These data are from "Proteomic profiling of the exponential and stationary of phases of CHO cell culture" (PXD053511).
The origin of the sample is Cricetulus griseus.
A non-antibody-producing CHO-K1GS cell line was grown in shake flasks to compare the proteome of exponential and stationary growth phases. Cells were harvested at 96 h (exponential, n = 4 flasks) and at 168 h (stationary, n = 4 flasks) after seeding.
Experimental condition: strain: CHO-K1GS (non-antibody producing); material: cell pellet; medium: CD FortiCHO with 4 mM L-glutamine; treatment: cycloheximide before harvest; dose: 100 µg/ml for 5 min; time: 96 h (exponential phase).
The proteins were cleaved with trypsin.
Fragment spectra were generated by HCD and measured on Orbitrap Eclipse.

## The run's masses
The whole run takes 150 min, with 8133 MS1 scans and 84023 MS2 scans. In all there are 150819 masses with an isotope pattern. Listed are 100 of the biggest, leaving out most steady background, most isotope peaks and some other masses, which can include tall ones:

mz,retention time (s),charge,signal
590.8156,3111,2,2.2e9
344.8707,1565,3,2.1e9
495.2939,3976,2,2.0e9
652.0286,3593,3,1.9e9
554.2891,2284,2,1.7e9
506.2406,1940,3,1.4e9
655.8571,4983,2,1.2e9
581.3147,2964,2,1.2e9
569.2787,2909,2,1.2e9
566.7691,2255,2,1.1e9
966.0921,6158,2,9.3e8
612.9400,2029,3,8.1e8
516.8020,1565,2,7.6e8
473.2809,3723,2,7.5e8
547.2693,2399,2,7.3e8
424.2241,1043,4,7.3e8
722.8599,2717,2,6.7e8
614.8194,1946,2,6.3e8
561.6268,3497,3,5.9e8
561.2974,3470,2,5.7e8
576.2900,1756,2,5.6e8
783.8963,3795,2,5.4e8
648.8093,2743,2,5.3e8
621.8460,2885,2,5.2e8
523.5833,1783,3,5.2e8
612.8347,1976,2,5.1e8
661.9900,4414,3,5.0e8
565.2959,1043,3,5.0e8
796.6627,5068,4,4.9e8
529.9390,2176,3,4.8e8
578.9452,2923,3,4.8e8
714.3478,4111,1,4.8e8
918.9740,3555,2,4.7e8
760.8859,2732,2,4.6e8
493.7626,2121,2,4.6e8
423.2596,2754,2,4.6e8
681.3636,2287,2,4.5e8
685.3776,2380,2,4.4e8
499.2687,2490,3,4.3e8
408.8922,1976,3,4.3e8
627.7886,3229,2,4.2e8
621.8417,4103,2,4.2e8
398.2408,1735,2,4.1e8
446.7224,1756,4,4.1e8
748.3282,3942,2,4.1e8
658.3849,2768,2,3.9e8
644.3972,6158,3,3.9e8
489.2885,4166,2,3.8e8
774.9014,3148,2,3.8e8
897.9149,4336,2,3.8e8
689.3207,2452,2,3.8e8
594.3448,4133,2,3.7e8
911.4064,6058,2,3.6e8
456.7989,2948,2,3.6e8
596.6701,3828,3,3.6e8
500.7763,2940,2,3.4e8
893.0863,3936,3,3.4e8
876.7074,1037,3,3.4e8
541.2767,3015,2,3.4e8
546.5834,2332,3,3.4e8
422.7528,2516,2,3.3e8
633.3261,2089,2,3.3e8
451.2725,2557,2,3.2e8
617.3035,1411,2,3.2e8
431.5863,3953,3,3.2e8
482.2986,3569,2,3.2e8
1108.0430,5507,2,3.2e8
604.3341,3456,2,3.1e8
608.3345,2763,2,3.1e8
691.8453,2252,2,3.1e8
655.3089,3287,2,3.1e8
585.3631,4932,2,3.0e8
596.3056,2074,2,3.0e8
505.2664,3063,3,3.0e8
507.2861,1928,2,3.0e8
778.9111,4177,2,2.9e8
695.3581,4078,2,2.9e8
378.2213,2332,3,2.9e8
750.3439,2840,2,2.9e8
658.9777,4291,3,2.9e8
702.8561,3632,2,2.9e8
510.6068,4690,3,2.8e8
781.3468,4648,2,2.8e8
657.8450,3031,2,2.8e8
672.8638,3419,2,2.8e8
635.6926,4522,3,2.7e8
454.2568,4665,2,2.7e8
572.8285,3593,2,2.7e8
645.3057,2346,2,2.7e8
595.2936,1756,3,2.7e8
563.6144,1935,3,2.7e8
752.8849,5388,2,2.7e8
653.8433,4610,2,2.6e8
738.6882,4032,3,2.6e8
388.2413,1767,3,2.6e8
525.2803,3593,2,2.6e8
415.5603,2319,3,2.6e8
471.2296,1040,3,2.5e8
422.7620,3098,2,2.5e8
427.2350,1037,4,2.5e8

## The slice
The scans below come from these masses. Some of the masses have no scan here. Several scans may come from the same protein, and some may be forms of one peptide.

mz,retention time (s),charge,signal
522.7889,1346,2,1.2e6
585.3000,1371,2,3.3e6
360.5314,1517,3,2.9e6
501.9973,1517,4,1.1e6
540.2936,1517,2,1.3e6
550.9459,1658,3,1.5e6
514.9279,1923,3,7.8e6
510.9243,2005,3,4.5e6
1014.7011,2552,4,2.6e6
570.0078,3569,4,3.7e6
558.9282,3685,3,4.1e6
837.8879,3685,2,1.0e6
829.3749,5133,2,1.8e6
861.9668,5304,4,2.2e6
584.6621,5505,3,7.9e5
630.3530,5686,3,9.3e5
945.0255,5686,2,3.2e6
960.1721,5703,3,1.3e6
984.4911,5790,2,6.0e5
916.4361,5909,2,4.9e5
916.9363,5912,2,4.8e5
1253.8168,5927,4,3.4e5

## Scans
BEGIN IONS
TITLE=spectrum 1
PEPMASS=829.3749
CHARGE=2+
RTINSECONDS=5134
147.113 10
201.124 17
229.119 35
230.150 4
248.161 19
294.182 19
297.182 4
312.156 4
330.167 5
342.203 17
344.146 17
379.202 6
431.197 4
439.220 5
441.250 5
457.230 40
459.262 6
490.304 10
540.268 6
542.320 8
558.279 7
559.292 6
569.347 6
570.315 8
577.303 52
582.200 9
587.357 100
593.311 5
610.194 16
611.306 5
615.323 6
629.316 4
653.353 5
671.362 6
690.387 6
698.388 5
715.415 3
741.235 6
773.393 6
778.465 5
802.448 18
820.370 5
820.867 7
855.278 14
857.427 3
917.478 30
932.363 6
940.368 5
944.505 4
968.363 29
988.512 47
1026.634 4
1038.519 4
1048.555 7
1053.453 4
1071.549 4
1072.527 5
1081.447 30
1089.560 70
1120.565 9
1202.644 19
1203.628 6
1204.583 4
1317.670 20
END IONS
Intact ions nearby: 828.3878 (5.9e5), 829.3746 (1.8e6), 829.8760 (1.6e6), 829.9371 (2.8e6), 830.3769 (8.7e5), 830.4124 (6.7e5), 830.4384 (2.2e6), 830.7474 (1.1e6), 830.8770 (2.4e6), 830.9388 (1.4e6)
Interpreted peaks: 147.113 (y1 +K) | 248.161 (y2 +T) | 379.202 (y3 +M) | 577.303 (y5 +PT) | 690.387 (y6 +I) | 459.262 (y8++ +NL) | 1048.555 (y9 +M) | 593.311 (y10++ +H) | 610.194 (b5) | 741.235 (b6 +M) | 855.278 (b7 +N) | 968.363 (b8 +L) | 1081.447 (b9 +I) | 230.150 (y2-H2O) | 559.292 (y5-H2O) | 582.200 (a5) | 940.368 (a8) | 1053.453 (a9) | 820.370 (precursor-H2O++) | 820.867 (precursor-NH3++) | 431.197 (PTMT internal)
Top hit: C(+39.99)VDDHMNLIPTMTK - 0.70; or other - 0.30

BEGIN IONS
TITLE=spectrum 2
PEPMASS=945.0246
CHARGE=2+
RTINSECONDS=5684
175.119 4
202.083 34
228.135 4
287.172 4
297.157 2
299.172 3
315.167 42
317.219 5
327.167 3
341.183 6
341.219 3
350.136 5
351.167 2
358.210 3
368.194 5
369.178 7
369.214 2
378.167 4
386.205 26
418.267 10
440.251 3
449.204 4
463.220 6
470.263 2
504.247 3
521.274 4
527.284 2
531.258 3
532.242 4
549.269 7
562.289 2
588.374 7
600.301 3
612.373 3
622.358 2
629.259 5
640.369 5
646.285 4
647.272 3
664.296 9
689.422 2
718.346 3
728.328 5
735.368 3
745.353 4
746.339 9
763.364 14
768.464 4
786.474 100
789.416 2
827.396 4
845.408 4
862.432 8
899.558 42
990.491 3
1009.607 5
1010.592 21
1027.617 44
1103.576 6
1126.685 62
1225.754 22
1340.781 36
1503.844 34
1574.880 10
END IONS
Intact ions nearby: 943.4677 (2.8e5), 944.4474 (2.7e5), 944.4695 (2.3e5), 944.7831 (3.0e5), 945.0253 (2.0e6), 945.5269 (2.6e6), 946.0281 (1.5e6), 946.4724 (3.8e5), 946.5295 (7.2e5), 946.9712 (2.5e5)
Interpreted peaks: 317.219 (y3 +GIK) | 418.267 (y4 +T) | 588.374 (y6 +GL) | 689.422 (y7 +T) | 786.474 (y8 +P) | 899.558 (y9 +L) | 1027.617 (y10 +Q) | 1126.685 (y11 +V) | 1225.754 (y12 +V) | 1340.781 (y13 +D) | 1503.844 (y14 +Y) | 1574.880 (y15 +A) | 202.083 (b2 +SN) | 315.167 (b3 +L) | 386.205 (b4 +A) | 549.269 (b5 +Y) | 664.296 (b6 +D) | 763.364 (b7 +V) | 862.432 (b8 +V) | 990.491 (b9 +Q) | 1103.576 (b10 +L) | 768.464 (y8-H2O) | 1009.607 (y10-H2O) | 1010.592 (y10-NH3) | 297.157 (b3-H2O) | 368.194 (b4-H2O) | 369.178 (b4-NH3) | 531.258 (b5-H2O) | 532.242 (b5-NH3) | 646.285 (b6-H2O) | 647.272 (b6-NH3) | 745.353 (b7-H2O) | 746.339 (b7-NH3) | 845.408 (b8-NH3) | 287.172 (a3) | 358.210 (a4) | 521.274 (a5) | 735.368 (a7) | 228.135 (NL internal) | 299.172 (NLA internal) | 341.219 (VQL internal) | 350.136 (AYD internal) | 369.214 (LPTG internal) | 378.167 (YDV internal) | 440.251 (QLPT internal) | 449.204 (AYDV internal) | 463.220 (LAYD internal) | 470.263 (PTGLT internal) | 527.284 (PTGLTG internal)
Top hit: SNLAYDVVQLPTGLTGIK - 0.50; or SNIAYDVVQLPTGLTGIK - 0.50
I/L variants: identical fragment masses.

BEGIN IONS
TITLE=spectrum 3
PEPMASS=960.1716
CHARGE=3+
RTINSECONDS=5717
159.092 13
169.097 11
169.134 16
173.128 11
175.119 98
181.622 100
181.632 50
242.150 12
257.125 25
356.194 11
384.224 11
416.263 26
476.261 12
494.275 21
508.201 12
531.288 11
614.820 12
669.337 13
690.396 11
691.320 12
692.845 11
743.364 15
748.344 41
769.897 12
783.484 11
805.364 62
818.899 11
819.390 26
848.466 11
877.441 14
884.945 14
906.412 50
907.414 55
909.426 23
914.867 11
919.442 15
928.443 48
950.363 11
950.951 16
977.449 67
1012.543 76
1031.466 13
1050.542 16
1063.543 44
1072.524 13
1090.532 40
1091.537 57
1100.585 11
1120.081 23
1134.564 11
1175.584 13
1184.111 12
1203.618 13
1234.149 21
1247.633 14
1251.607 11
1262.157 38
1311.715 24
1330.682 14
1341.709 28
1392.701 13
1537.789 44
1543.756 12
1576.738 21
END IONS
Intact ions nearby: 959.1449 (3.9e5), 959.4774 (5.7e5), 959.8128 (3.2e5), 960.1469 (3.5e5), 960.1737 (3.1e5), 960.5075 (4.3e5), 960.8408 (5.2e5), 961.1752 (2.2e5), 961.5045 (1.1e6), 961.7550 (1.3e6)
Interpreted peaks: none
Top hit: no confident match
A peptide near this m/z would explain some peaks: AIHTAPVASMAFDATSTLLATGGC(+57.02)DGAIR (3+), giving 175.119 (y1) | 416.263 (y4) | 494.275 (b5) | 531.288 (y5) | 690.396 (b7) | 691.320 (y6) | 748.344 (y7) | 805.364 (y8) | 848.466 (b9) | 906.412 (y9) | 977.449 (y10) | 1050.542 (b11) | 1090.532 (y11) | 1203.618 (y12)

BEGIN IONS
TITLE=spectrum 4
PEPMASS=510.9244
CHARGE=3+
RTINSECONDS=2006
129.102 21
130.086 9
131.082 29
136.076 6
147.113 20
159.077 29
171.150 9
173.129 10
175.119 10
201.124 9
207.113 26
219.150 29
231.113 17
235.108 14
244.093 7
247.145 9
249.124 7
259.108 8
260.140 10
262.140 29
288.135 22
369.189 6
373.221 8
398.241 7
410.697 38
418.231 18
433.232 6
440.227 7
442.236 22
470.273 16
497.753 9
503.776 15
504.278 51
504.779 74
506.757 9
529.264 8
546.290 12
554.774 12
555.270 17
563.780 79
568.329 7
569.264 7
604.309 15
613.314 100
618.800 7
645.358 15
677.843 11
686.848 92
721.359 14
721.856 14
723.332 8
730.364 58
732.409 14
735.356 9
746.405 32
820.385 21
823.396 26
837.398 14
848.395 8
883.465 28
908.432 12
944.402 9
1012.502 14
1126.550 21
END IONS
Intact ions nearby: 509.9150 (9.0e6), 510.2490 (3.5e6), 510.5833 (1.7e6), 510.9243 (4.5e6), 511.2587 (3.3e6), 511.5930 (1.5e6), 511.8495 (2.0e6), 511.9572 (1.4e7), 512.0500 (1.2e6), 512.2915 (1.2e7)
Interpreted peaks: 147.113 (y1 +K) | 262.140 (y2 +D) | 418.231 (y4 +GV) | 546.290 (y5 +Q) | 645.358 (y6 +V) | 746.405 (y7 +T) | 883.465 (y8 +H) | 442.236 (y8++) | 1012.502 (y9 +E) | 506.757 (y9++) | 1126.550 (y10 +N) | 563.780 (y10++) | 613.314 (y11++ +V) | 686.848 (y12++ +F) | 730.364 (y13++ +S) | 159.077 (b2 +AS) | 129.102 (y1-H2O) | 130.086 (y1-NH3) | 529.264 (y5-NH3) | 433.232 (y8-H2O++) | 497.753 (y9-H2O++) | 554.774 (y10-H2O++) | 555.270 (y10-NH3++) | 604.309 (y11-H2O++) | 677.843 (y12-H2O++) | 721.359 (y13-H2O++) | 721.856 (y13-NH3++) | 288.135 (b3-H2O) | 131.082 (a2) | 173.129 (TV-CO internal) | 201.124 (TV internal) | 207.113 (SF-CO internal) | 219.150 (FV-CO internal) | 235.108 (SF internal) | 244.093 (NE internal) | 247.145 (FV internal)
Top hit: ASFVNEHTVQGVDK - 0.99

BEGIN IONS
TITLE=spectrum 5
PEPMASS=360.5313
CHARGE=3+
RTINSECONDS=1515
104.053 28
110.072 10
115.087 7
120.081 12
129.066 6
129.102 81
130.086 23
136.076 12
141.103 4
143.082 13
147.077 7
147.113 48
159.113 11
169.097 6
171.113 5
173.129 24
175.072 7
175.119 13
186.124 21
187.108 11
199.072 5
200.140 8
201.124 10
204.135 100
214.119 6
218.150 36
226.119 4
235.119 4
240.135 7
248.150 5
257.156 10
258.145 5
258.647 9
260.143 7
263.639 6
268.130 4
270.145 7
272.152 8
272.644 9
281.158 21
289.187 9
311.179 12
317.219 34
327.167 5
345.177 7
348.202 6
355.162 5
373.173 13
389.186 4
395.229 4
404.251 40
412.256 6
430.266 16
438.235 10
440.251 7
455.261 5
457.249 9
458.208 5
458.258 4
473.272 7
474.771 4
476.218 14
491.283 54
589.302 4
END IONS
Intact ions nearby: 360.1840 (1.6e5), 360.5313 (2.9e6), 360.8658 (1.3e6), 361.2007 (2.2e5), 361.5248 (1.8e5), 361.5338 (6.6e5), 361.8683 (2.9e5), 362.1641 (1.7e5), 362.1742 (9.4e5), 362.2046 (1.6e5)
Interpreted peaks: 147.113 (y1 +K) | 204.135 (y2 +G) | 317.219 (y3 +I) | 159.113 (y3++) | 404.251 (y4 +S) | 491.283 (y5 +S) | 474.771 (y9++) | 260.143 (b2 +MK) | 389.186 (b3 +E) | 476.218 (b4 +S) | 589.302 (b5 +L) | 129.102 (y1-H2O) | 130.086 (y1-NH3) | 186.124 (y2-H2O) | 187.108 (y2-NH3) | 473.272 (y5-H2O) | 458.208 (b4-H2O) | 147.077 (SS-CO internal) | 171.113 (IG internal) | 173.129 (SL-CO internal) | 175.072 (SS internal) | 201.124 (SL internal) | 240.135 (KE-H2O internal) | 258.145 (KE internal) | 327.167 (KES-H2O internal) | 345.177 (KES internal) | 458.258 (KESL internal) | 104.053 (immonium M)
Top hit: MKESLSSIGK - 0.99

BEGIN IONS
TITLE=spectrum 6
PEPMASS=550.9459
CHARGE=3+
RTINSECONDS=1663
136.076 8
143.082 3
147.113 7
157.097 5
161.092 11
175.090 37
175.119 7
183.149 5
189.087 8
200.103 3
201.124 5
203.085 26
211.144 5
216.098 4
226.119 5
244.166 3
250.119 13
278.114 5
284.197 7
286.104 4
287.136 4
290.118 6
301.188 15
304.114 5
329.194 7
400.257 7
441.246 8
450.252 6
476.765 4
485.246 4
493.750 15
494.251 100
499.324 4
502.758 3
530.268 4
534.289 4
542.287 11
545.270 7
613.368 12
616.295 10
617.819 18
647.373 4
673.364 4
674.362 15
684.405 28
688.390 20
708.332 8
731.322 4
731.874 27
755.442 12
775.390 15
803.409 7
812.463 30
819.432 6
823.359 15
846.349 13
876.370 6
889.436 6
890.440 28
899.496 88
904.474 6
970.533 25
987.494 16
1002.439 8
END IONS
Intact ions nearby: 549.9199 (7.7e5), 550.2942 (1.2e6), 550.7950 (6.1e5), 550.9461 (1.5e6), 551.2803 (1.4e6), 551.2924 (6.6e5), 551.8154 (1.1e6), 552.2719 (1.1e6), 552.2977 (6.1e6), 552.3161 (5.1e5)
Interpreted peaks: 147.113 (y1 +K) | 534.289 (y5) | 647.373 (y6 +I) | 617.819 (y11++) | 674.362 (y12++ +L) | 731.874 (y13++ +D) | 775.390 (y14++ +S) | 189.087 (b2 +TS) | 304.114 (b3 +D) | 616.295 (b11++) | 286.104 (b3-H2O) | 161.092 (a2) | 545.270 (precursor-NH3+++)
Top hit: TSDLSEENKINSSVK - 0.99

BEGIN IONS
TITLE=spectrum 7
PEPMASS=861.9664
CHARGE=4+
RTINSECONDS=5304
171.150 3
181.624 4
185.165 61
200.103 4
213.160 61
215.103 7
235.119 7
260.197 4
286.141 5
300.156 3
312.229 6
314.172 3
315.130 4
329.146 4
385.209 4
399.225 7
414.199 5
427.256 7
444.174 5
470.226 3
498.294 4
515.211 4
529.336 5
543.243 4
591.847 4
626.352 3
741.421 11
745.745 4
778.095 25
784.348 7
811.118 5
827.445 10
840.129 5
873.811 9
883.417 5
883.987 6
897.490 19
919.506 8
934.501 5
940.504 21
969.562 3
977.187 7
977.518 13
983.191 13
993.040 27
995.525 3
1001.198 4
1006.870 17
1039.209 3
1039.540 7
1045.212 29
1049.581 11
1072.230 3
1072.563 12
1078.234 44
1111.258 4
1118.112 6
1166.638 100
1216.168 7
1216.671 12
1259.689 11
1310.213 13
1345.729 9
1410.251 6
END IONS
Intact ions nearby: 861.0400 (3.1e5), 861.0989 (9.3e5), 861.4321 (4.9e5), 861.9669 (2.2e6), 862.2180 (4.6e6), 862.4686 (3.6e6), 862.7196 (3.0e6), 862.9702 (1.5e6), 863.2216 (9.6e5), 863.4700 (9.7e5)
Interpreted peaks: 260.197 (y2 +IK) | 529.336 (y5 +PTA) | 969.562 (y9) | 591.847 (y11++ +GR) | 741.421 (y14++ +VAE) | 827.445 (y16++ +GD) | 883.987 (y17++ +I) | 919.506 (y18++ +A) | 993.040 (y19++ +F) | 1049.581 (y20++ +I) | 1118.112 (y21++ +H) | 745.745 (y21+++) | 1166.638 (y22++ +P) | 778.095 (y22+++) | 1216.168 (y23++ +V) | 811.118 (y23+++) | 1259.689 (y24++ +S) | 840.129 (y24+++) | 1310.213 (y25++ +T) | 873.811 (y25+++) | 1345.729 (y26++ +A) | 897.490 (y26+++) | 1410.251 (y27++ +E) | 940.504 (y27+++) | 983.191 (y28+++ +Q) | 1006.870 (y29+++ +A) | 1045.212 (y30+++ +D) | 1078.234 (y31+++ +V) | 1111.258 (y32+++ +V) | 213.160 (b2 +IV) | 312.229 (b3 +V) | 427.256 (b4 +D) | 498.294 (b5 +A) | 626.352 (b6 +Q) | 185.165 (a2) | 200.103 (AQ internal) | 215.103 (VD internal) | 235.119 (PH internal) | 286.141 (VDA internal) | 300.156 (VAE internal) | 314.172 (VVD internal) | 315.130 (DAQ internal) | 329.146 (AQE internal) | 385.209 (VVDA internal) | 414.199 (VDAQ internal) | 444.174 (DAQE internal) | 1216.671 (y23++ iso1)
Top hit: IVVDAQEATSVPHIFAIGDVAEGRPELTPTAIK - 0.99

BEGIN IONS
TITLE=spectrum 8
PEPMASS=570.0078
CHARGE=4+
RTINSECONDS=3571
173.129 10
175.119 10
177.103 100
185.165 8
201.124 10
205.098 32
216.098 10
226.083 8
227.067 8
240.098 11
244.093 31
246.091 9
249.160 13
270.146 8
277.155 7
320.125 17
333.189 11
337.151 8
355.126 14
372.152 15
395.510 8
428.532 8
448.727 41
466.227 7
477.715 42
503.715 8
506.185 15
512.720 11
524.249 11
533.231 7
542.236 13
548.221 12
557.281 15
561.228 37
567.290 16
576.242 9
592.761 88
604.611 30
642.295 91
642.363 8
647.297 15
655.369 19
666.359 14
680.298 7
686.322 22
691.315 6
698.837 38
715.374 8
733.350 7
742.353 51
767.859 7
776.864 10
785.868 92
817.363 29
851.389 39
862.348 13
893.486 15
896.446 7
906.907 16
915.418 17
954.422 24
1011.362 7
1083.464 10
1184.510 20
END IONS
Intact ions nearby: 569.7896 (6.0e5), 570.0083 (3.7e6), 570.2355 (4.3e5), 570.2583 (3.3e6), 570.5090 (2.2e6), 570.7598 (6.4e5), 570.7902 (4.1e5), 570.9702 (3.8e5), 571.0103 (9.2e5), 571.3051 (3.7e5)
Interpreted peaks: 175.119 (y1 +R) | 333.189 (y3 +GT) | 557.281 (y5 +SH) | 686.322 (y6 +E) | 817.363 (y7 +M) | 954.422 (y8 +H) | 477.715 (y8++) | 1083.464 (y9 +E) | 542.236 (y9++) | 1184.510 (y10 +T) | 592.761 (y10++) | 395.510 (y10+++) | 642.295 (y11++ +V) | 428.532 (y11+++) | 698.837 (y12++ +L) | 466.227 (y12+++) | 742.353 (y13++ +S) | 785.868 (y14++ +S) | 524.249 (y14+++) | 851.389 (y15++ +M) | 915.418 (y16++ +Q) | 205.098 (b2 +GF) | 320.125 (b3 +D) | 576.242 (b5 +QQ) | 533.231 (y9-H2O++) | 733.350 (y13-H2O++) | 776.864 (y14-H2O++) | 906.907 (y16-NH3++) | 177.103 (a2) | 173.129 (SL-CO internal) | 201.124 (SL internal) | 216.098 (DQ-CO internal) | 244.093 (DQ internal) | 372.152 (DQQ internal)
Top hit: GFDQQMSSLVTEHMESHGTR - 0.99

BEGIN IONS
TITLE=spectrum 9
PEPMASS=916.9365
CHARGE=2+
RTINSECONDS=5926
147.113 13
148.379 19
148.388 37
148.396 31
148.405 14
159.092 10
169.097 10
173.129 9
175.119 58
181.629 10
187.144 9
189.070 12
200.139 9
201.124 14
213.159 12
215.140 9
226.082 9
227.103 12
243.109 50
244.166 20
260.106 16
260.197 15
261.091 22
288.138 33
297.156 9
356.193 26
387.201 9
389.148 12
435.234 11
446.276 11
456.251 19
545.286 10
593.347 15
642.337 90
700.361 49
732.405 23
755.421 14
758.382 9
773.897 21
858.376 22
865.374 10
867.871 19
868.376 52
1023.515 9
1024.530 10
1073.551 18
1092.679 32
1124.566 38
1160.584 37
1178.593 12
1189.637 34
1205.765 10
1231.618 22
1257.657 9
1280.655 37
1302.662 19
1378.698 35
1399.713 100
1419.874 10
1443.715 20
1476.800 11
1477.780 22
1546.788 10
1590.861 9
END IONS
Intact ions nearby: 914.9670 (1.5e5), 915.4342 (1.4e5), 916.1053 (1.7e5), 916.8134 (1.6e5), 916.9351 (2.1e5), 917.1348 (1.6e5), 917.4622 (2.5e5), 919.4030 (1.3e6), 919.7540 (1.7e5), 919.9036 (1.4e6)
Interpreted peaks: 147.113 (y1 +K) | 260.197 (y2 +L) | 446.276 (y3 +W) | 593.347 (y4 +F) | 1023.515 (y8) | 1124.566 (y9 +T) | 1280.655 (y11 +GV) | 1443.715 (y12 +Y) | 260.106 (b3 +GAM) | 389.148 (b4 +E) | 159.092 (immonium W)
Top hit: GAMEYGVTSDDIFWLK picked at isotope +1 - 0.90

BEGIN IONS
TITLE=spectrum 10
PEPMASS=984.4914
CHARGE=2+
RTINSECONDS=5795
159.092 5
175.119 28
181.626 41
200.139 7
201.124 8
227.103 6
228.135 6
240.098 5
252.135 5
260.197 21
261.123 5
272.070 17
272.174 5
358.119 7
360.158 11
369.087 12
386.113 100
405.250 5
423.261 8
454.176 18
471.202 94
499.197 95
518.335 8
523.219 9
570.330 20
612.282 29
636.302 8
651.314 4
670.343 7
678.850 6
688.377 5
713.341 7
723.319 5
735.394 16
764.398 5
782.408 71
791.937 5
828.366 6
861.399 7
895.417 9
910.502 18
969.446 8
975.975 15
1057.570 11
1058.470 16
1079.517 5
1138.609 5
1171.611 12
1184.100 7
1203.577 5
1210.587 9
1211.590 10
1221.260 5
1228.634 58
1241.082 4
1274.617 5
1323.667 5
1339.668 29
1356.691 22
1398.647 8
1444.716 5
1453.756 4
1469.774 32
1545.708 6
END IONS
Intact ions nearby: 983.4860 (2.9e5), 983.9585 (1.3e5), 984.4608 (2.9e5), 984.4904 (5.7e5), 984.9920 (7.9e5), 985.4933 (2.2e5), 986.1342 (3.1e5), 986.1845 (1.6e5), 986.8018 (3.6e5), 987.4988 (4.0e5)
Interpreted peaks: 260.197 (y2 +LK) | 423.261 (y3 +Y) | 570.330 (y4 +F) | 782.408 (y6 +PD) | 910.502 (y7 +K) | 1057.570 (y8 +F) | 1171.611 (y9 +N) | 1228.634 (y10 +G) | 1356.691 (y11 +Q) | 678.850 (y11++) | 1469.774 (y12 +L) | 735.394 (y12++) | 791.937 (y13++ +I) | 272.070 (b2 +C(+57.02)Q(-17.03)) | 386.113 (b3 +N) | 499.197 (b4 +I) | 612.282 (b5 +L) | 1058.470 (b9) | 1398.647 (b12 +KPD) | 1545.708 (b13 +F) | 405.250 (y3-H2O) | 764.398 (y6-H2O) | 1339.668 (y11-NH3) | 670.343 (y11-NH3++) | 369.087 (b3-NH3) | 723.319 (b6-NH3) | 358.119 (a3) | 471.202 (a4) | 975.975 (precursor-NH3++) | 200.139 (NI-CO internal) | 228.135 (NI internal) | 360.158 (PDF internal) | 523.219 (PDFY internal) | 636.302 (PDFYL internal)
Top hit: C(+57.02)Q(-17.03)NILQGNFKPDFYLK - 0.50; or C(+57.02)QN(-17.03)ILQGNFKPDFYLK - 0.20; or other - 0.30
The peaks do not settle the modification site.

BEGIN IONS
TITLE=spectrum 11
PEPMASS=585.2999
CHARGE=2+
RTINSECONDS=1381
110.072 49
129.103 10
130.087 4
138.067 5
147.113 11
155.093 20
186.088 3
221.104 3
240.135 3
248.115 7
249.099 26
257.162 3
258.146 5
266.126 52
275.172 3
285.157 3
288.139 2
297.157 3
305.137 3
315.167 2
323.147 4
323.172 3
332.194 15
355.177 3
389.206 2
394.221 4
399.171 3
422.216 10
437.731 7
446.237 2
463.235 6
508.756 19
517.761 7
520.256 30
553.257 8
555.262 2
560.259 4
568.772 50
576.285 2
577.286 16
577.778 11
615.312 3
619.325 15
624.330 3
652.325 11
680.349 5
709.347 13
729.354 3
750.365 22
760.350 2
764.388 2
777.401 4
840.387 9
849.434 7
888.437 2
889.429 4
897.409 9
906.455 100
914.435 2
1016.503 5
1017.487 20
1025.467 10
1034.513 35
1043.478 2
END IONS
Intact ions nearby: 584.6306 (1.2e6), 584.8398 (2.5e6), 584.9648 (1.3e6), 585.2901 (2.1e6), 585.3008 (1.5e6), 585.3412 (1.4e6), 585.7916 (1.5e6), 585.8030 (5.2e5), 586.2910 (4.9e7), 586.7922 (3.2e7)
Interpreted peaks: 147.113 (y1 +K) | 275.172 (y2 +Q) | 615.312 (y5 +PEN) | 729.354 (y6 +N) | 129.103 (y1-H2O) | 130.087 (y1-NH3) | 257.162 (y2-H2O) | 258.146 (y2-NH3) | 576.285 (precursor-H2O++)
Top hit: AGVNVNPENQK - 0.90

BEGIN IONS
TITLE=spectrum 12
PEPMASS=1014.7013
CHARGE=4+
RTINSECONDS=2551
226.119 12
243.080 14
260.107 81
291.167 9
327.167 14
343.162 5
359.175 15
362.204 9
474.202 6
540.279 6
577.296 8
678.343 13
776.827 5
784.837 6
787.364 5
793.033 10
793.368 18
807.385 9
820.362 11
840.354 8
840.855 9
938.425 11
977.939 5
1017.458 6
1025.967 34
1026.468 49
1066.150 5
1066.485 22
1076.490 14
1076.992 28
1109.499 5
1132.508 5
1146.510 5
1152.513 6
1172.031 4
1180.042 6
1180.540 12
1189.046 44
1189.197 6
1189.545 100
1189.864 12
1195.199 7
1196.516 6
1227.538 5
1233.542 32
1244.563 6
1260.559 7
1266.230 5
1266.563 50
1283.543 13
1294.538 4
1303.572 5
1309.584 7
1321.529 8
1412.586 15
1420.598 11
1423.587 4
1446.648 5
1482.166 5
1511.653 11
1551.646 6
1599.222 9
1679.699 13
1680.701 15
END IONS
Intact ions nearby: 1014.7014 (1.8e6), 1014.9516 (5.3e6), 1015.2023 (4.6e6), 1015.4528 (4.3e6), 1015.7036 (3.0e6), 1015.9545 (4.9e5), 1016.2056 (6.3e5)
Interpreted peaks: 291.167 (y3 +GSK) | 362.204 (y4 +A) | 577.296 (y6 +SQ) | 678.343 (y7 +T) | 807.385 (y8 +E) | 938.425 (y9 +M) | 1196.516 (y11 +EE) | 1283.543 (y12 +S) | 1412.586 (y13 +E) | 1511.653 (y14 +V) | 1025.967 (y19++) | 1076.490 (y20++ +T) | 1189.046 (y22++ +PQ) | 793.033 (y22+++) | 1066.150 (y29+++) | 1266.230 (y34+++) | 260.107 (b2 +MQ) | 359.175 (b3 +V) | 474.202 (b4 +D) | 1294.538 (b11) | 1423.587 (b12 +E) | 1551.646 (b13 +Q) | 1679.699 (b14 +Q) | 840.354 (b14++) | 1017.458 (y19-NH3++) | 1180.042 (y22-H2O++) | 1180.540 (y22-NH3++) | 1244.563 (y23-NH3++) | 243.080 (b2-NH3) | 226.119 (QP internal) | 327.167 (PQT internal) | 343.162 (QVD internal) | 540.279 (PAENK internal) | 793.368 (y22+++ iso1) | 840.855 (b14++ iso1) | 1026.468 (y19++ iso1) | 1076.992 (y20++ iso1) | 1189.545 (y22++ iso1) | 1680.701 (b14 iso1)
Top hit: MQVDQEEPHAEEQQPQTPAENKVESEEMETSQAGSK - 0.99

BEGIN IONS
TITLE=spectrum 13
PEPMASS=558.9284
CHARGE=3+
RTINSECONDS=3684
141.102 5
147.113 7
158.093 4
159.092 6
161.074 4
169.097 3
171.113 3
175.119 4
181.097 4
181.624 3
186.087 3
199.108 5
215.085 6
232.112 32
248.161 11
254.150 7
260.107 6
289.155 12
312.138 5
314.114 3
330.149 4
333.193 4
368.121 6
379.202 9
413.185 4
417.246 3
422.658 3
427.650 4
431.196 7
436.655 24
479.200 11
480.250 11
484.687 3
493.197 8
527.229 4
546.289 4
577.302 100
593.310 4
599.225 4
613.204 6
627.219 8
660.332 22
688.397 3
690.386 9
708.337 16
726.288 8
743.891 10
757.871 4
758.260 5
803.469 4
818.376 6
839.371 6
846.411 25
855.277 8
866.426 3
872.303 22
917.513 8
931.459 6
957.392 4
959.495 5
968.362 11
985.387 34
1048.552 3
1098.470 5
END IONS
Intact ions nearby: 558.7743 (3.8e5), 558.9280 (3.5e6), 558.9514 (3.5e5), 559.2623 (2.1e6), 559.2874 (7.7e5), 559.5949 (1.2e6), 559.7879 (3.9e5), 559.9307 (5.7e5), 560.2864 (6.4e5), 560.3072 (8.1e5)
Interpreted peaks: 147.113 (y1 +K) | 248.161 (y2 +T) | 379.202 (y3 +M) | 480.250 (y4 +T) | 577.302 (y5 +P) | 289.155 (y5++) | 690.386 (y6 +I) | 803.469 (y7 +L) | 917.513 (y8 +N) | 1048.552 (y9 +M) | 593.310 (y10++ +H) | 708.337 (y12++ +DD) | 757.871 (y13++ +V) | 260.107 (b2 +C(+57.02)V) | 627.219 (b5 +DDH) | 314.114 (b5++) | 758.260 (b6 +M) | 872.303 (b7 +N) | 436.655 (b7++) | 985.387 (b8 +L) | 493.197 (b8++) | 1098.470 (b9 +I) | 181.097 (y3-H2O++) | 855.277 (b7-NH3) | 427.650 (b7-H2O++) | 968.362 (b8-NH3) | 484.687 (b8-NH3++) | 232.112 (a2) | 599.225 (a5) | 957.392 (a8) | 171.113 (PT-CO internal) | 199.108 (PT internal) | 312.138 (PTM-H2O internal) | 330.149 (PTM internal) | 368.121 (DDH internal) | 431.196 (PTMT internal)
Top hit: C(+57.02)VDDHMNLIPTMTK - 0.99

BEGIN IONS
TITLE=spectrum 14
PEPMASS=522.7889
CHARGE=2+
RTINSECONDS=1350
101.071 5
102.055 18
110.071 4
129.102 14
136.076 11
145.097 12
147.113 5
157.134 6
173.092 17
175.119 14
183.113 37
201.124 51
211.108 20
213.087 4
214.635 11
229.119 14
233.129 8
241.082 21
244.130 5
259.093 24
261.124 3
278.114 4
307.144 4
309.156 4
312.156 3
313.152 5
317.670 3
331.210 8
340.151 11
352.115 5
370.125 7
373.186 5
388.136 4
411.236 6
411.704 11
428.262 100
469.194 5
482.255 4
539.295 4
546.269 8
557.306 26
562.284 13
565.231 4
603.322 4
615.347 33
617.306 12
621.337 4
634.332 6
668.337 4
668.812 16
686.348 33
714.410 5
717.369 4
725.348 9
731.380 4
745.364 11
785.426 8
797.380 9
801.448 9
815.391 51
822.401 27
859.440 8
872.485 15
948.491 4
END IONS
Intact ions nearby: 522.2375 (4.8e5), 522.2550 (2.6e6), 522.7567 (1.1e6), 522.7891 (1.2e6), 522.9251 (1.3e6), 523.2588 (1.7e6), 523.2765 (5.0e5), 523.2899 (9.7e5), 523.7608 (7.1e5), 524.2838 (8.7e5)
Interpreted peaks: 147.113 (y1 +K) | 615.347 (y6) | 714.410 (y7 +V) | 801.448 (y8 +S) | 872.485 (y9 +A) | 173.092 (b2 +TA) | 244.130 (b3 +A) | 129.102 (y1-H2O) | 313.152 (b4-H2O) | 145.097 (a2)
Top hit: TAASVPANVSK - 0.90
Looks chimeric with: EVEEEPGVR (2+), giving 175.119 (y1) | 229.119 (b2) | 331.210 (y3) | 428.262 (y4) | 557.306 (y5) | 686.348 (y6) | 815.391 (y7)

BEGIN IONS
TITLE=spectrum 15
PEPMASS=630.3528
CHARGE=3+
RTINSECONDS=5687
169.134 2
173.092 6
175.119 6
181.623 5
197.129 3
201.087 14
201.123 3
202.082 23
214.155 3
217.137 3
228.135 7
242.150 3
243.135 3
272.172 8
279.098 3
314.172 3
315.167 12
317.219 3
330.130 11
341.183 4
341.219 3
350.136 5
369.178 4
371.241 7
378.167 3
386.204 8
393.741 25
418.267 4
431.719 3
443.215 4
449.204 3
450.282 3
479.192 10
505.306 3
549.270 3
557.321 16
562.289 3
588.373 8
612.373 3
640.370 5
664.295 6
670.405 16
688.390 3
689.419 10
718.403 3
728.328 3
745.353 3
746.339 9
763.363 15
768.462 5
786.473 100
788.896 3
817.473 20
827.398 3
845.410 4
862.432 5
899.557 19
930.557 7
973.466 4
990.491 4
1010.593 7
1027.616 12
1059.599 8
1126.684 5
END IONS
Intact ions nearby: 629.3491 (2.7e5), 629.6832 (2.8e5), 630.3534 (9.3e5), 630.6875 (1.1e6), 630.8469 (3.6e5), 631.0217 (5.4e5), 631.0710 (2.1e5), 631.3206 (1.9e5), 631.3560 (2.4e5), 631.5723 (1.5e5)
Interpreted peaks: 317.219 (y3 +GIK) | 418.267 (y4 +T) | 588.373 (y6 +GL) | 689.419 (y7 +T) | 786.473 (y8 +P) | 393.741 (y8++) | 899.557 (y9 +L) | 450.282 (y9++) | 1027.616 (y10 +Q) | 1126.684 (y11 +V) | 202.082 (b2 +SN) | 315.167 (b3 +L) | 386.204 (b4 +A) | 549.270 (b5 +Y) | 664.295 (b6 +D) | 763.363 (b7 +V) | 862.432 (b8 +V) | 990.491 (b9 +Q) | 201.123 (y4-NH3++) | 768.462 (y8-H2O) | 1010.593 (y10-NH3) | 505.306 (y10-H2O++) | 369.178 (b4-NH3) | 745.353 (b7-H2O) | 746.339 (b7-NH3) | 845.410 (b8-NH3) | 973.466 (b9-NH3) | 214.155 (QL-CO internal) | 228.135 (NL internal) | 242.150 (QL internal) | 279.098 (YD internal) | 314.172 (DVV internal) | 341.219 (VQL internal) | 350.136 (AYD internal) | 378.167 (YDV internal) | 449.204 (AYDV internal)
Top hit: SNLAYDVVQLPTGLTGIK - 0.50; or SNIAYDVVQLPTGLTGIK - 0.50
I/L variants: identical fragment masses.

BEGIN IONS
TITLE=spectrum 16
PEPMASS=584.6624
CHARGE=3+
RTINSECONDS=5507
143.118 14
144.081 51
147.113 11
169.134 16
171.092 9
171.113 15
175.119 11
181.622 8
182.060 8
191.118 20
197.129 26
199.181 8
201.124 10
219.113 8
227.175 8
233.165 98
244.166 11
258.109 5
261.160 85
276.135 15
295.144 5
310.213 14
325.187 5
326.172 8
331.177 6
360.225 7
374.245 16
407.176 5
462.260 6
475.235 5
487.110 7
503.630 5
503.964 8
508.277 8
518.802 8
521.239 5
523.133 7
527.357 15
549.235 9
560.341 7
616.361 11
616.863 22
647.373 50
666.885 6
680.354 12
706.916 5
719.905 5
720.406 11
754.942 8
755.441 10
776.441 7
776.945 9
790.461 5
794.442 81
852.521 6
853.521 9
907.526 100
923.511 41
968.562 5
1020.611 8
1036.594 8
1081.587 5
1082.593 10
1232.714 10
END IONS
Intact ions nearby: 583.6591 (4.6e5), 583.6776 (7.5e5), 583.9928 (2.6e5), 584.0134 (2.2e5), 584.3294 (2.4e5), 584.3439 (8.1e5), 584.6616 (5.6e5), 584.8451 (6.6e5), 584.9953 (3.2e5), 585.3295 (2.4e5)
Interpreted peaks: 147.113 (y1 +K) | 244.166 (y2 +P) | 923.511 (y9) | 462.260 (y9++) | 1036.594 (y10 +L) | 518.802 (y10++) | 1232.714 (y12 +PV) | 616.863 (y12++) | 219.113 (b2 +AF) | 276.135 (b3 +G) | 407.176 (b4 +M) | 191.118 (a2) | 310.213 (IPV internal)
Top hit: AFGMIPVLPAFAGHVPK - 0.99
Looks chimeric with: FLLFSSLVNK (2+), giving 261.160 (b2) | 360.225 (y3) | 374.245 (b3) | 560.341 (y5) | 647.373 (y6) | 794.442 (y7) | 907.526 (b8) | 1020.611 (y9)

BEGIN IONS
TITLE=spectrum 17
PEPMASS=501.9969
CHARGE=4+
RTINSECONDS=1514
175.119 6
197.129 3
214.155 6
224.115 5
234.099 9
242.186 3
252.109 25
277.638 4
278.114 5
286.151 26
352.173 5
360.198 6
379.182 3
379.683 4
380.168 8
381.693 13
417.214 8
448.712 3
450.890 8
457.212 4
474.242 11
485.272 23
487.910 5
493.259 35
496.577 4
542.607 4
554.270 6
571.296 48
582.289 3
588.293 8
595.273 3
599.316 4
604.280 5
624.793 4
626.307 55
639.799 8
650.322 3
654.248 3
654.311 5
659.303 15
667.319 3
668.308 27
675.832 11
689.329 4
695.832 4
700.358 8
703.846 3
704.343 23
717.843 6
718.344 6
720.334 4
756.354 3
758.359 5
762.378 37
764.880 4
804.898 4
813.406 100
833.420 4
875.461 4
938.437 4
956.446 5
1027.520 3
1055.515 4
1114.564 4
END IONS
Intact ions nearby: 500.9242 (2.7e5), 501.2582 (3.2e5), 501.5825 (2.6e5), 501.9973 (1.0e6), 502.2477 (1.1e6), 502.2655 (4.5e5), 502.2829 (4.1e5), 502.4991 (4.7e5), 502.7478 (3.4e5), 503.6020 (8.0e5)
Interpreted peaks: 175.119 (y1 +R) | 360.198 (y3 +NA) | 474.242 (y4 +N) | 571.296 (y5 +P) | 286.151 (y5++) | 1114.564 (y10) | 700.358 (y12++ +ER) | 764.880 (y13++ +E) | 813.406 (y14++ +P) | 542.607 (y14+++) | 588.293 (y15+++ +H) | 626.307 (y17+++ +GG) | 380.168 (b5) | 624.793 (b12++) | 668.308 (b13++ +S) | 717.843 (b14++ +V) | 457.212 (y4-NH3) | 554.270 (y5-NH3) | 277.638 (y5-NH3++) | 804.898 (y14-NH3++) | 659.303 (b13-H2O++) | 352.173 (a5) | 197.129 (VP internal) | 252.109 (GGH internal) | 718.344 (b14++ iso1)
Top hit: GAGGHPEERPPYSVPNNAR - 0.99
Looks chimeric with: QIYNPPSGK (2+), giving 485.272 (y5) | 599.316 (y6) | 762.378 (y7) | 875.461 (y8)

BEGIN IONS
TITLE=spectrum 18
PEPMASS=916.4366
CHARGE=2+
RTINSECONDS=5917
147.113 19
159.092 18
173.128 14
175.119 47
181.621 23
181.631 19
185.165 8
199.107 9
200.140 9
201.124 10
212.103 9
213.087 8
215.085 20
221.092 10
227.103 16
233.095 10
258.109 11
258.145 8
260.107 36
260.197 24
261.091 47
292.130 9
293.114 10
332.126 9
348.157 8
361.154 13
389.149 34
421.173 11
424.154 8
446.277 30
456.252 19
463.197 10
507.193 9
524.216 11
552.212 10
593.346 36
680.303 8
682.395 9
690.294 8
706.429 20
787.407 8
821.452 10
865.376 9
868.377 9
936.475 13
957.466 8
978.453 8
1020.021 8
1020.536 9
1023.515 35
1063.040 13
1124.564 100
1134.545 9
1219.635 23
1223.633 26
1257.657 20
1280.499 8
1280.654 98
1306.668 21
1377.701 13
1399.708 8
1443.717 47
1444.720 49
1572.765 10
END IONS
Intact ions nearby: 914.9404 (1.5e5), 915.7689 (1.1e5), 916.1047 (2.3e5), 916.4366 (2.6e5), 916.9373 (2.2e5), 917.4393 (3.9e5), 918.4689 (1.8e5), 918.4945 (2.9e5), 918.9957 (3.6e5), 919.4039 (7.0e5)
Interpreted peaks: 147.113 (y1 +K) | 260.197 (y2 +L) | 446.277 (y3 +W) | 593.346 (y4 +F) | 706.429 (y5 +I) | 821.452 (y6 +D) | 936.475 (y7 +D) | 1023.515 (y8 +S) | 1124.564 (y9 +T) | 1223.633 (y10 +V) | 1280.654 (y11 +G) | 1443.717 (y12 +Y) | 1572.765 (y13 +E) | 260.107 (b3 +GAM) | 389.149 (b4 +E) | 552.212 (b5 +Y) | 690.294 (b7-H2O) | 361.154 (a4) | 524.216 (a5) | 173.128 (VT-CO internal) | 201.124 (VT internal) | 221.092 (YG internal) | 233.095 (ME-CO internal) | 258.145 (GVT internal) | 261.091 (ME internal) | 293.114 (EY internal) | 332.126 (AME internal) | 424.154 (MEY internal) | 159.092 (immonium W) | 1444.720 (y12 iso1)
Top hit: GAMEYGVTSDDIFWLK - 0.99

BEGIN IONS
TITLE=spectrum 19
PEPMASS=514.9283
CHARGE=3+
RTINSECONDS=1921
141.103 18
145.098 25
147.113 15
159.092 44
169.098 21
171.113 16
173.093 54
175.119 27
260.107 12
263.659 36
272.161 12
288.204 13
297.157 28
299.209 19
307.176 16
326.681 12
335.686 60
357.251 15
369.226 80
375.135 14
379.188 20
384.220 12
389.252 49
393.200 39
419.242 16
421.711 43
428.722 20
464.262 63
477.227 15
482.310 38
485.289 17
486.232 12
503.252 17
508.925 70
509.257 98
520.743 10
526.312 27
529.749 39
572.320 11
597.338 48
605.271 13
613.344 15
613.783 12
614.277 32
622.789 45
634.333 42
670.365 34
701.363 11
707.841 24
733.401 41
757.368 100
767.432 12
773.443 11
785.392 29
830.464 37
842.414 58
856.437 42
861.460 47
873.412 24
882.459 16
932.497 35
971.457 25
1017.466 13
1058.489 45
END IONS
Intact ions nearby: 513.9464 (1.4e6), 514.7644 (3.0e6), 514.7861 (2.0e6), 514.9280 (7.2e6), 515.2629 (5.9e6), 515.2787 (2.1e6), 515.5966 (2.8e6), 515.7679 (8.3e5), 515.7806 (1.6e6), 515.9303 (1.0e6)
Interpreted peaks: none
Top hit: unidentified

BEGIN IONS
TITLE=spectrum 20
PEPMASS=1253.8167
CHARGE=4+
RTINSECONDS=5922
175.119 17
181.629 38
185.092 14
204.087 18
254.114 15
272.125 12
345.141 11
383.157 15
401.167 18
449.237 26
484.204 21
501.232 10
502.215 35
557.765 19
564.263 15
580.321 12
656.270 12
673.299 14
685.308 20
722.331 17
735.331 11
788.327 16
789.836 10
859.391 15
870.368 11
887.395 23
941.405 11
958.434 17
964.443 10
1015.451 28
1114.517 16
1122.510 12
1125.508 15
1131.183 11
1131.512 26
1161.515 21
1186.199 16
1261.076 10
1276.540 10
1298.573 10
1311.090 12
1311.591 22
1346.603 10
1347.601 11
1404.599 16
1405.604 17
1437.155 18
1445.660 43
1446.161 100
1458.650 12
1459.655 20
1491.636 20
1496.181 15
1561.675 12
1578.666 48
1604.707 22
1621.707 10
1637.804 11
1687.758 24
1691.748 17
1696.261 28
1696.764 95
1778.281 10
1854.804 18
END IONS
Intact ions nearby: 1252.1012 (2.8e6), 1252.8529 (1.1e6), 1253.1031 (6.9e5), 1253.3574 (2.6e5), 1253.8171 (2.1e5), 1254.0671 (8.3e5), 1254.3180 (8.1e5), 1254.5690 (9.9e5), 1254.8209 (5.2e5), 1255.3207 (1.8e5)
Interpreted peaks: none
Top hit: unassigned

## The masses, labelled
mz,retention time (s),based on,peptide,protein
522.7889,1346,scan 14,TAASVPANVSK,Reps1
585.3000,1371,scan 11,AGVNVNPENQK,Txnrd2
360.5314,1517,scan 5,MKESLSSIGK,Fam136a
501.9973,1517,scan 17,GAGGHPEERPPYSVPNNAR,Naa30
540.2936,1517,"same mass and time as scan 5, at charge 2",MKESLSSIGK,Fam136a
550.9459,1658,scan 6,TSDLSEENKINSSVK,Reps1
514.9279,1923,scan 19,unknown,-
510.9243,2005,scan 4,ASFVNEHTVQGVDK,Txnrd2
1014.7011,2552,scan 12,MQVDQEEPHAEEQQPQTPAENKVESEEMETSQAGSK,Hspa4
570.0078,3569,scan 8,GFDQQMSSLVTEHMESHGTR,Txnrd2
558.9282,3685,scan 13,C(+57.02)VDDHMNLIPTMTK,Fam136a
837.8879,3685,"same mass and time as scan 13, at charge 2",C(+57.02)VDDHMNLIPTMTK,Fam136a
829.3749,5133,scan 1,C(+39.99)VDDHMNLIPTMTK (uncertain),"Fam136a, if the peptide is right"
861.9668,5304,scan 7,IVVDAQEATSVPHIFAIGDVAEGRPELTPTAIK,Txnrd2
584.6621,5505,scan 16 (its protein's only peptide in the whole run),AFGMIPVLPAFAGHVPK,Naglu (rests on one peptide)
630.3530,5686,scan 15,SNLAYDVVQLPTGLTGIK (I or L uncertain),Hspa4
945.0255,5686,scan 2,SNLAYDVVQLPTGLTGIK (I or L uncertain),Hspa4
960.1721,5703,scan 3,unknown,-
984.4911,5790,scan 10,C(+57.02)Q(-17.03)NILQGNFKPDFYLK (uncertain),"Glyr1, if the peptide is right"
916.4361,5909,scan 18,GAMEYGVTSDDIFWLK,Txnrd2
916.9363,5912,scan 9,GAMEYGVTSDDIFWLK picked at isotope +1,Txnrd2
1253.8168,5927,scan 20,unknown,-

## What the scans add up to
- Scans 2, 12 and 15: 2 peptides of Heat shock 70 kDa protein 4 (Hspa4, A0A9J7JVZ4). These scans cover residues 85-102 and 522-557 of its 840 residues.
- Scans 4, 7, 8, 9, 11 and 18: 5 peptides of thioredoxin-disulfide reductase (NADPH) (Txnrd2, A0A8C2MGP3). These scans cover residues 164-177, 205-220, 260-279 and 335-378 of its 527 residues.
- Scans 5 and 13: 2 peptides of Protein FAM136A (Fam136a, A0A3L7GSN2). These scans cover residues 114-127 and 129-138 of its 138 residues. Scan 1 may belong here too.
- Scans 6 and 14: 2 peptides of RalBP1 associated Eps domain containing protein (Reps1, A0A8C2MZM2). These scans cover residues 488-502 and 681-691 of its 796 residues.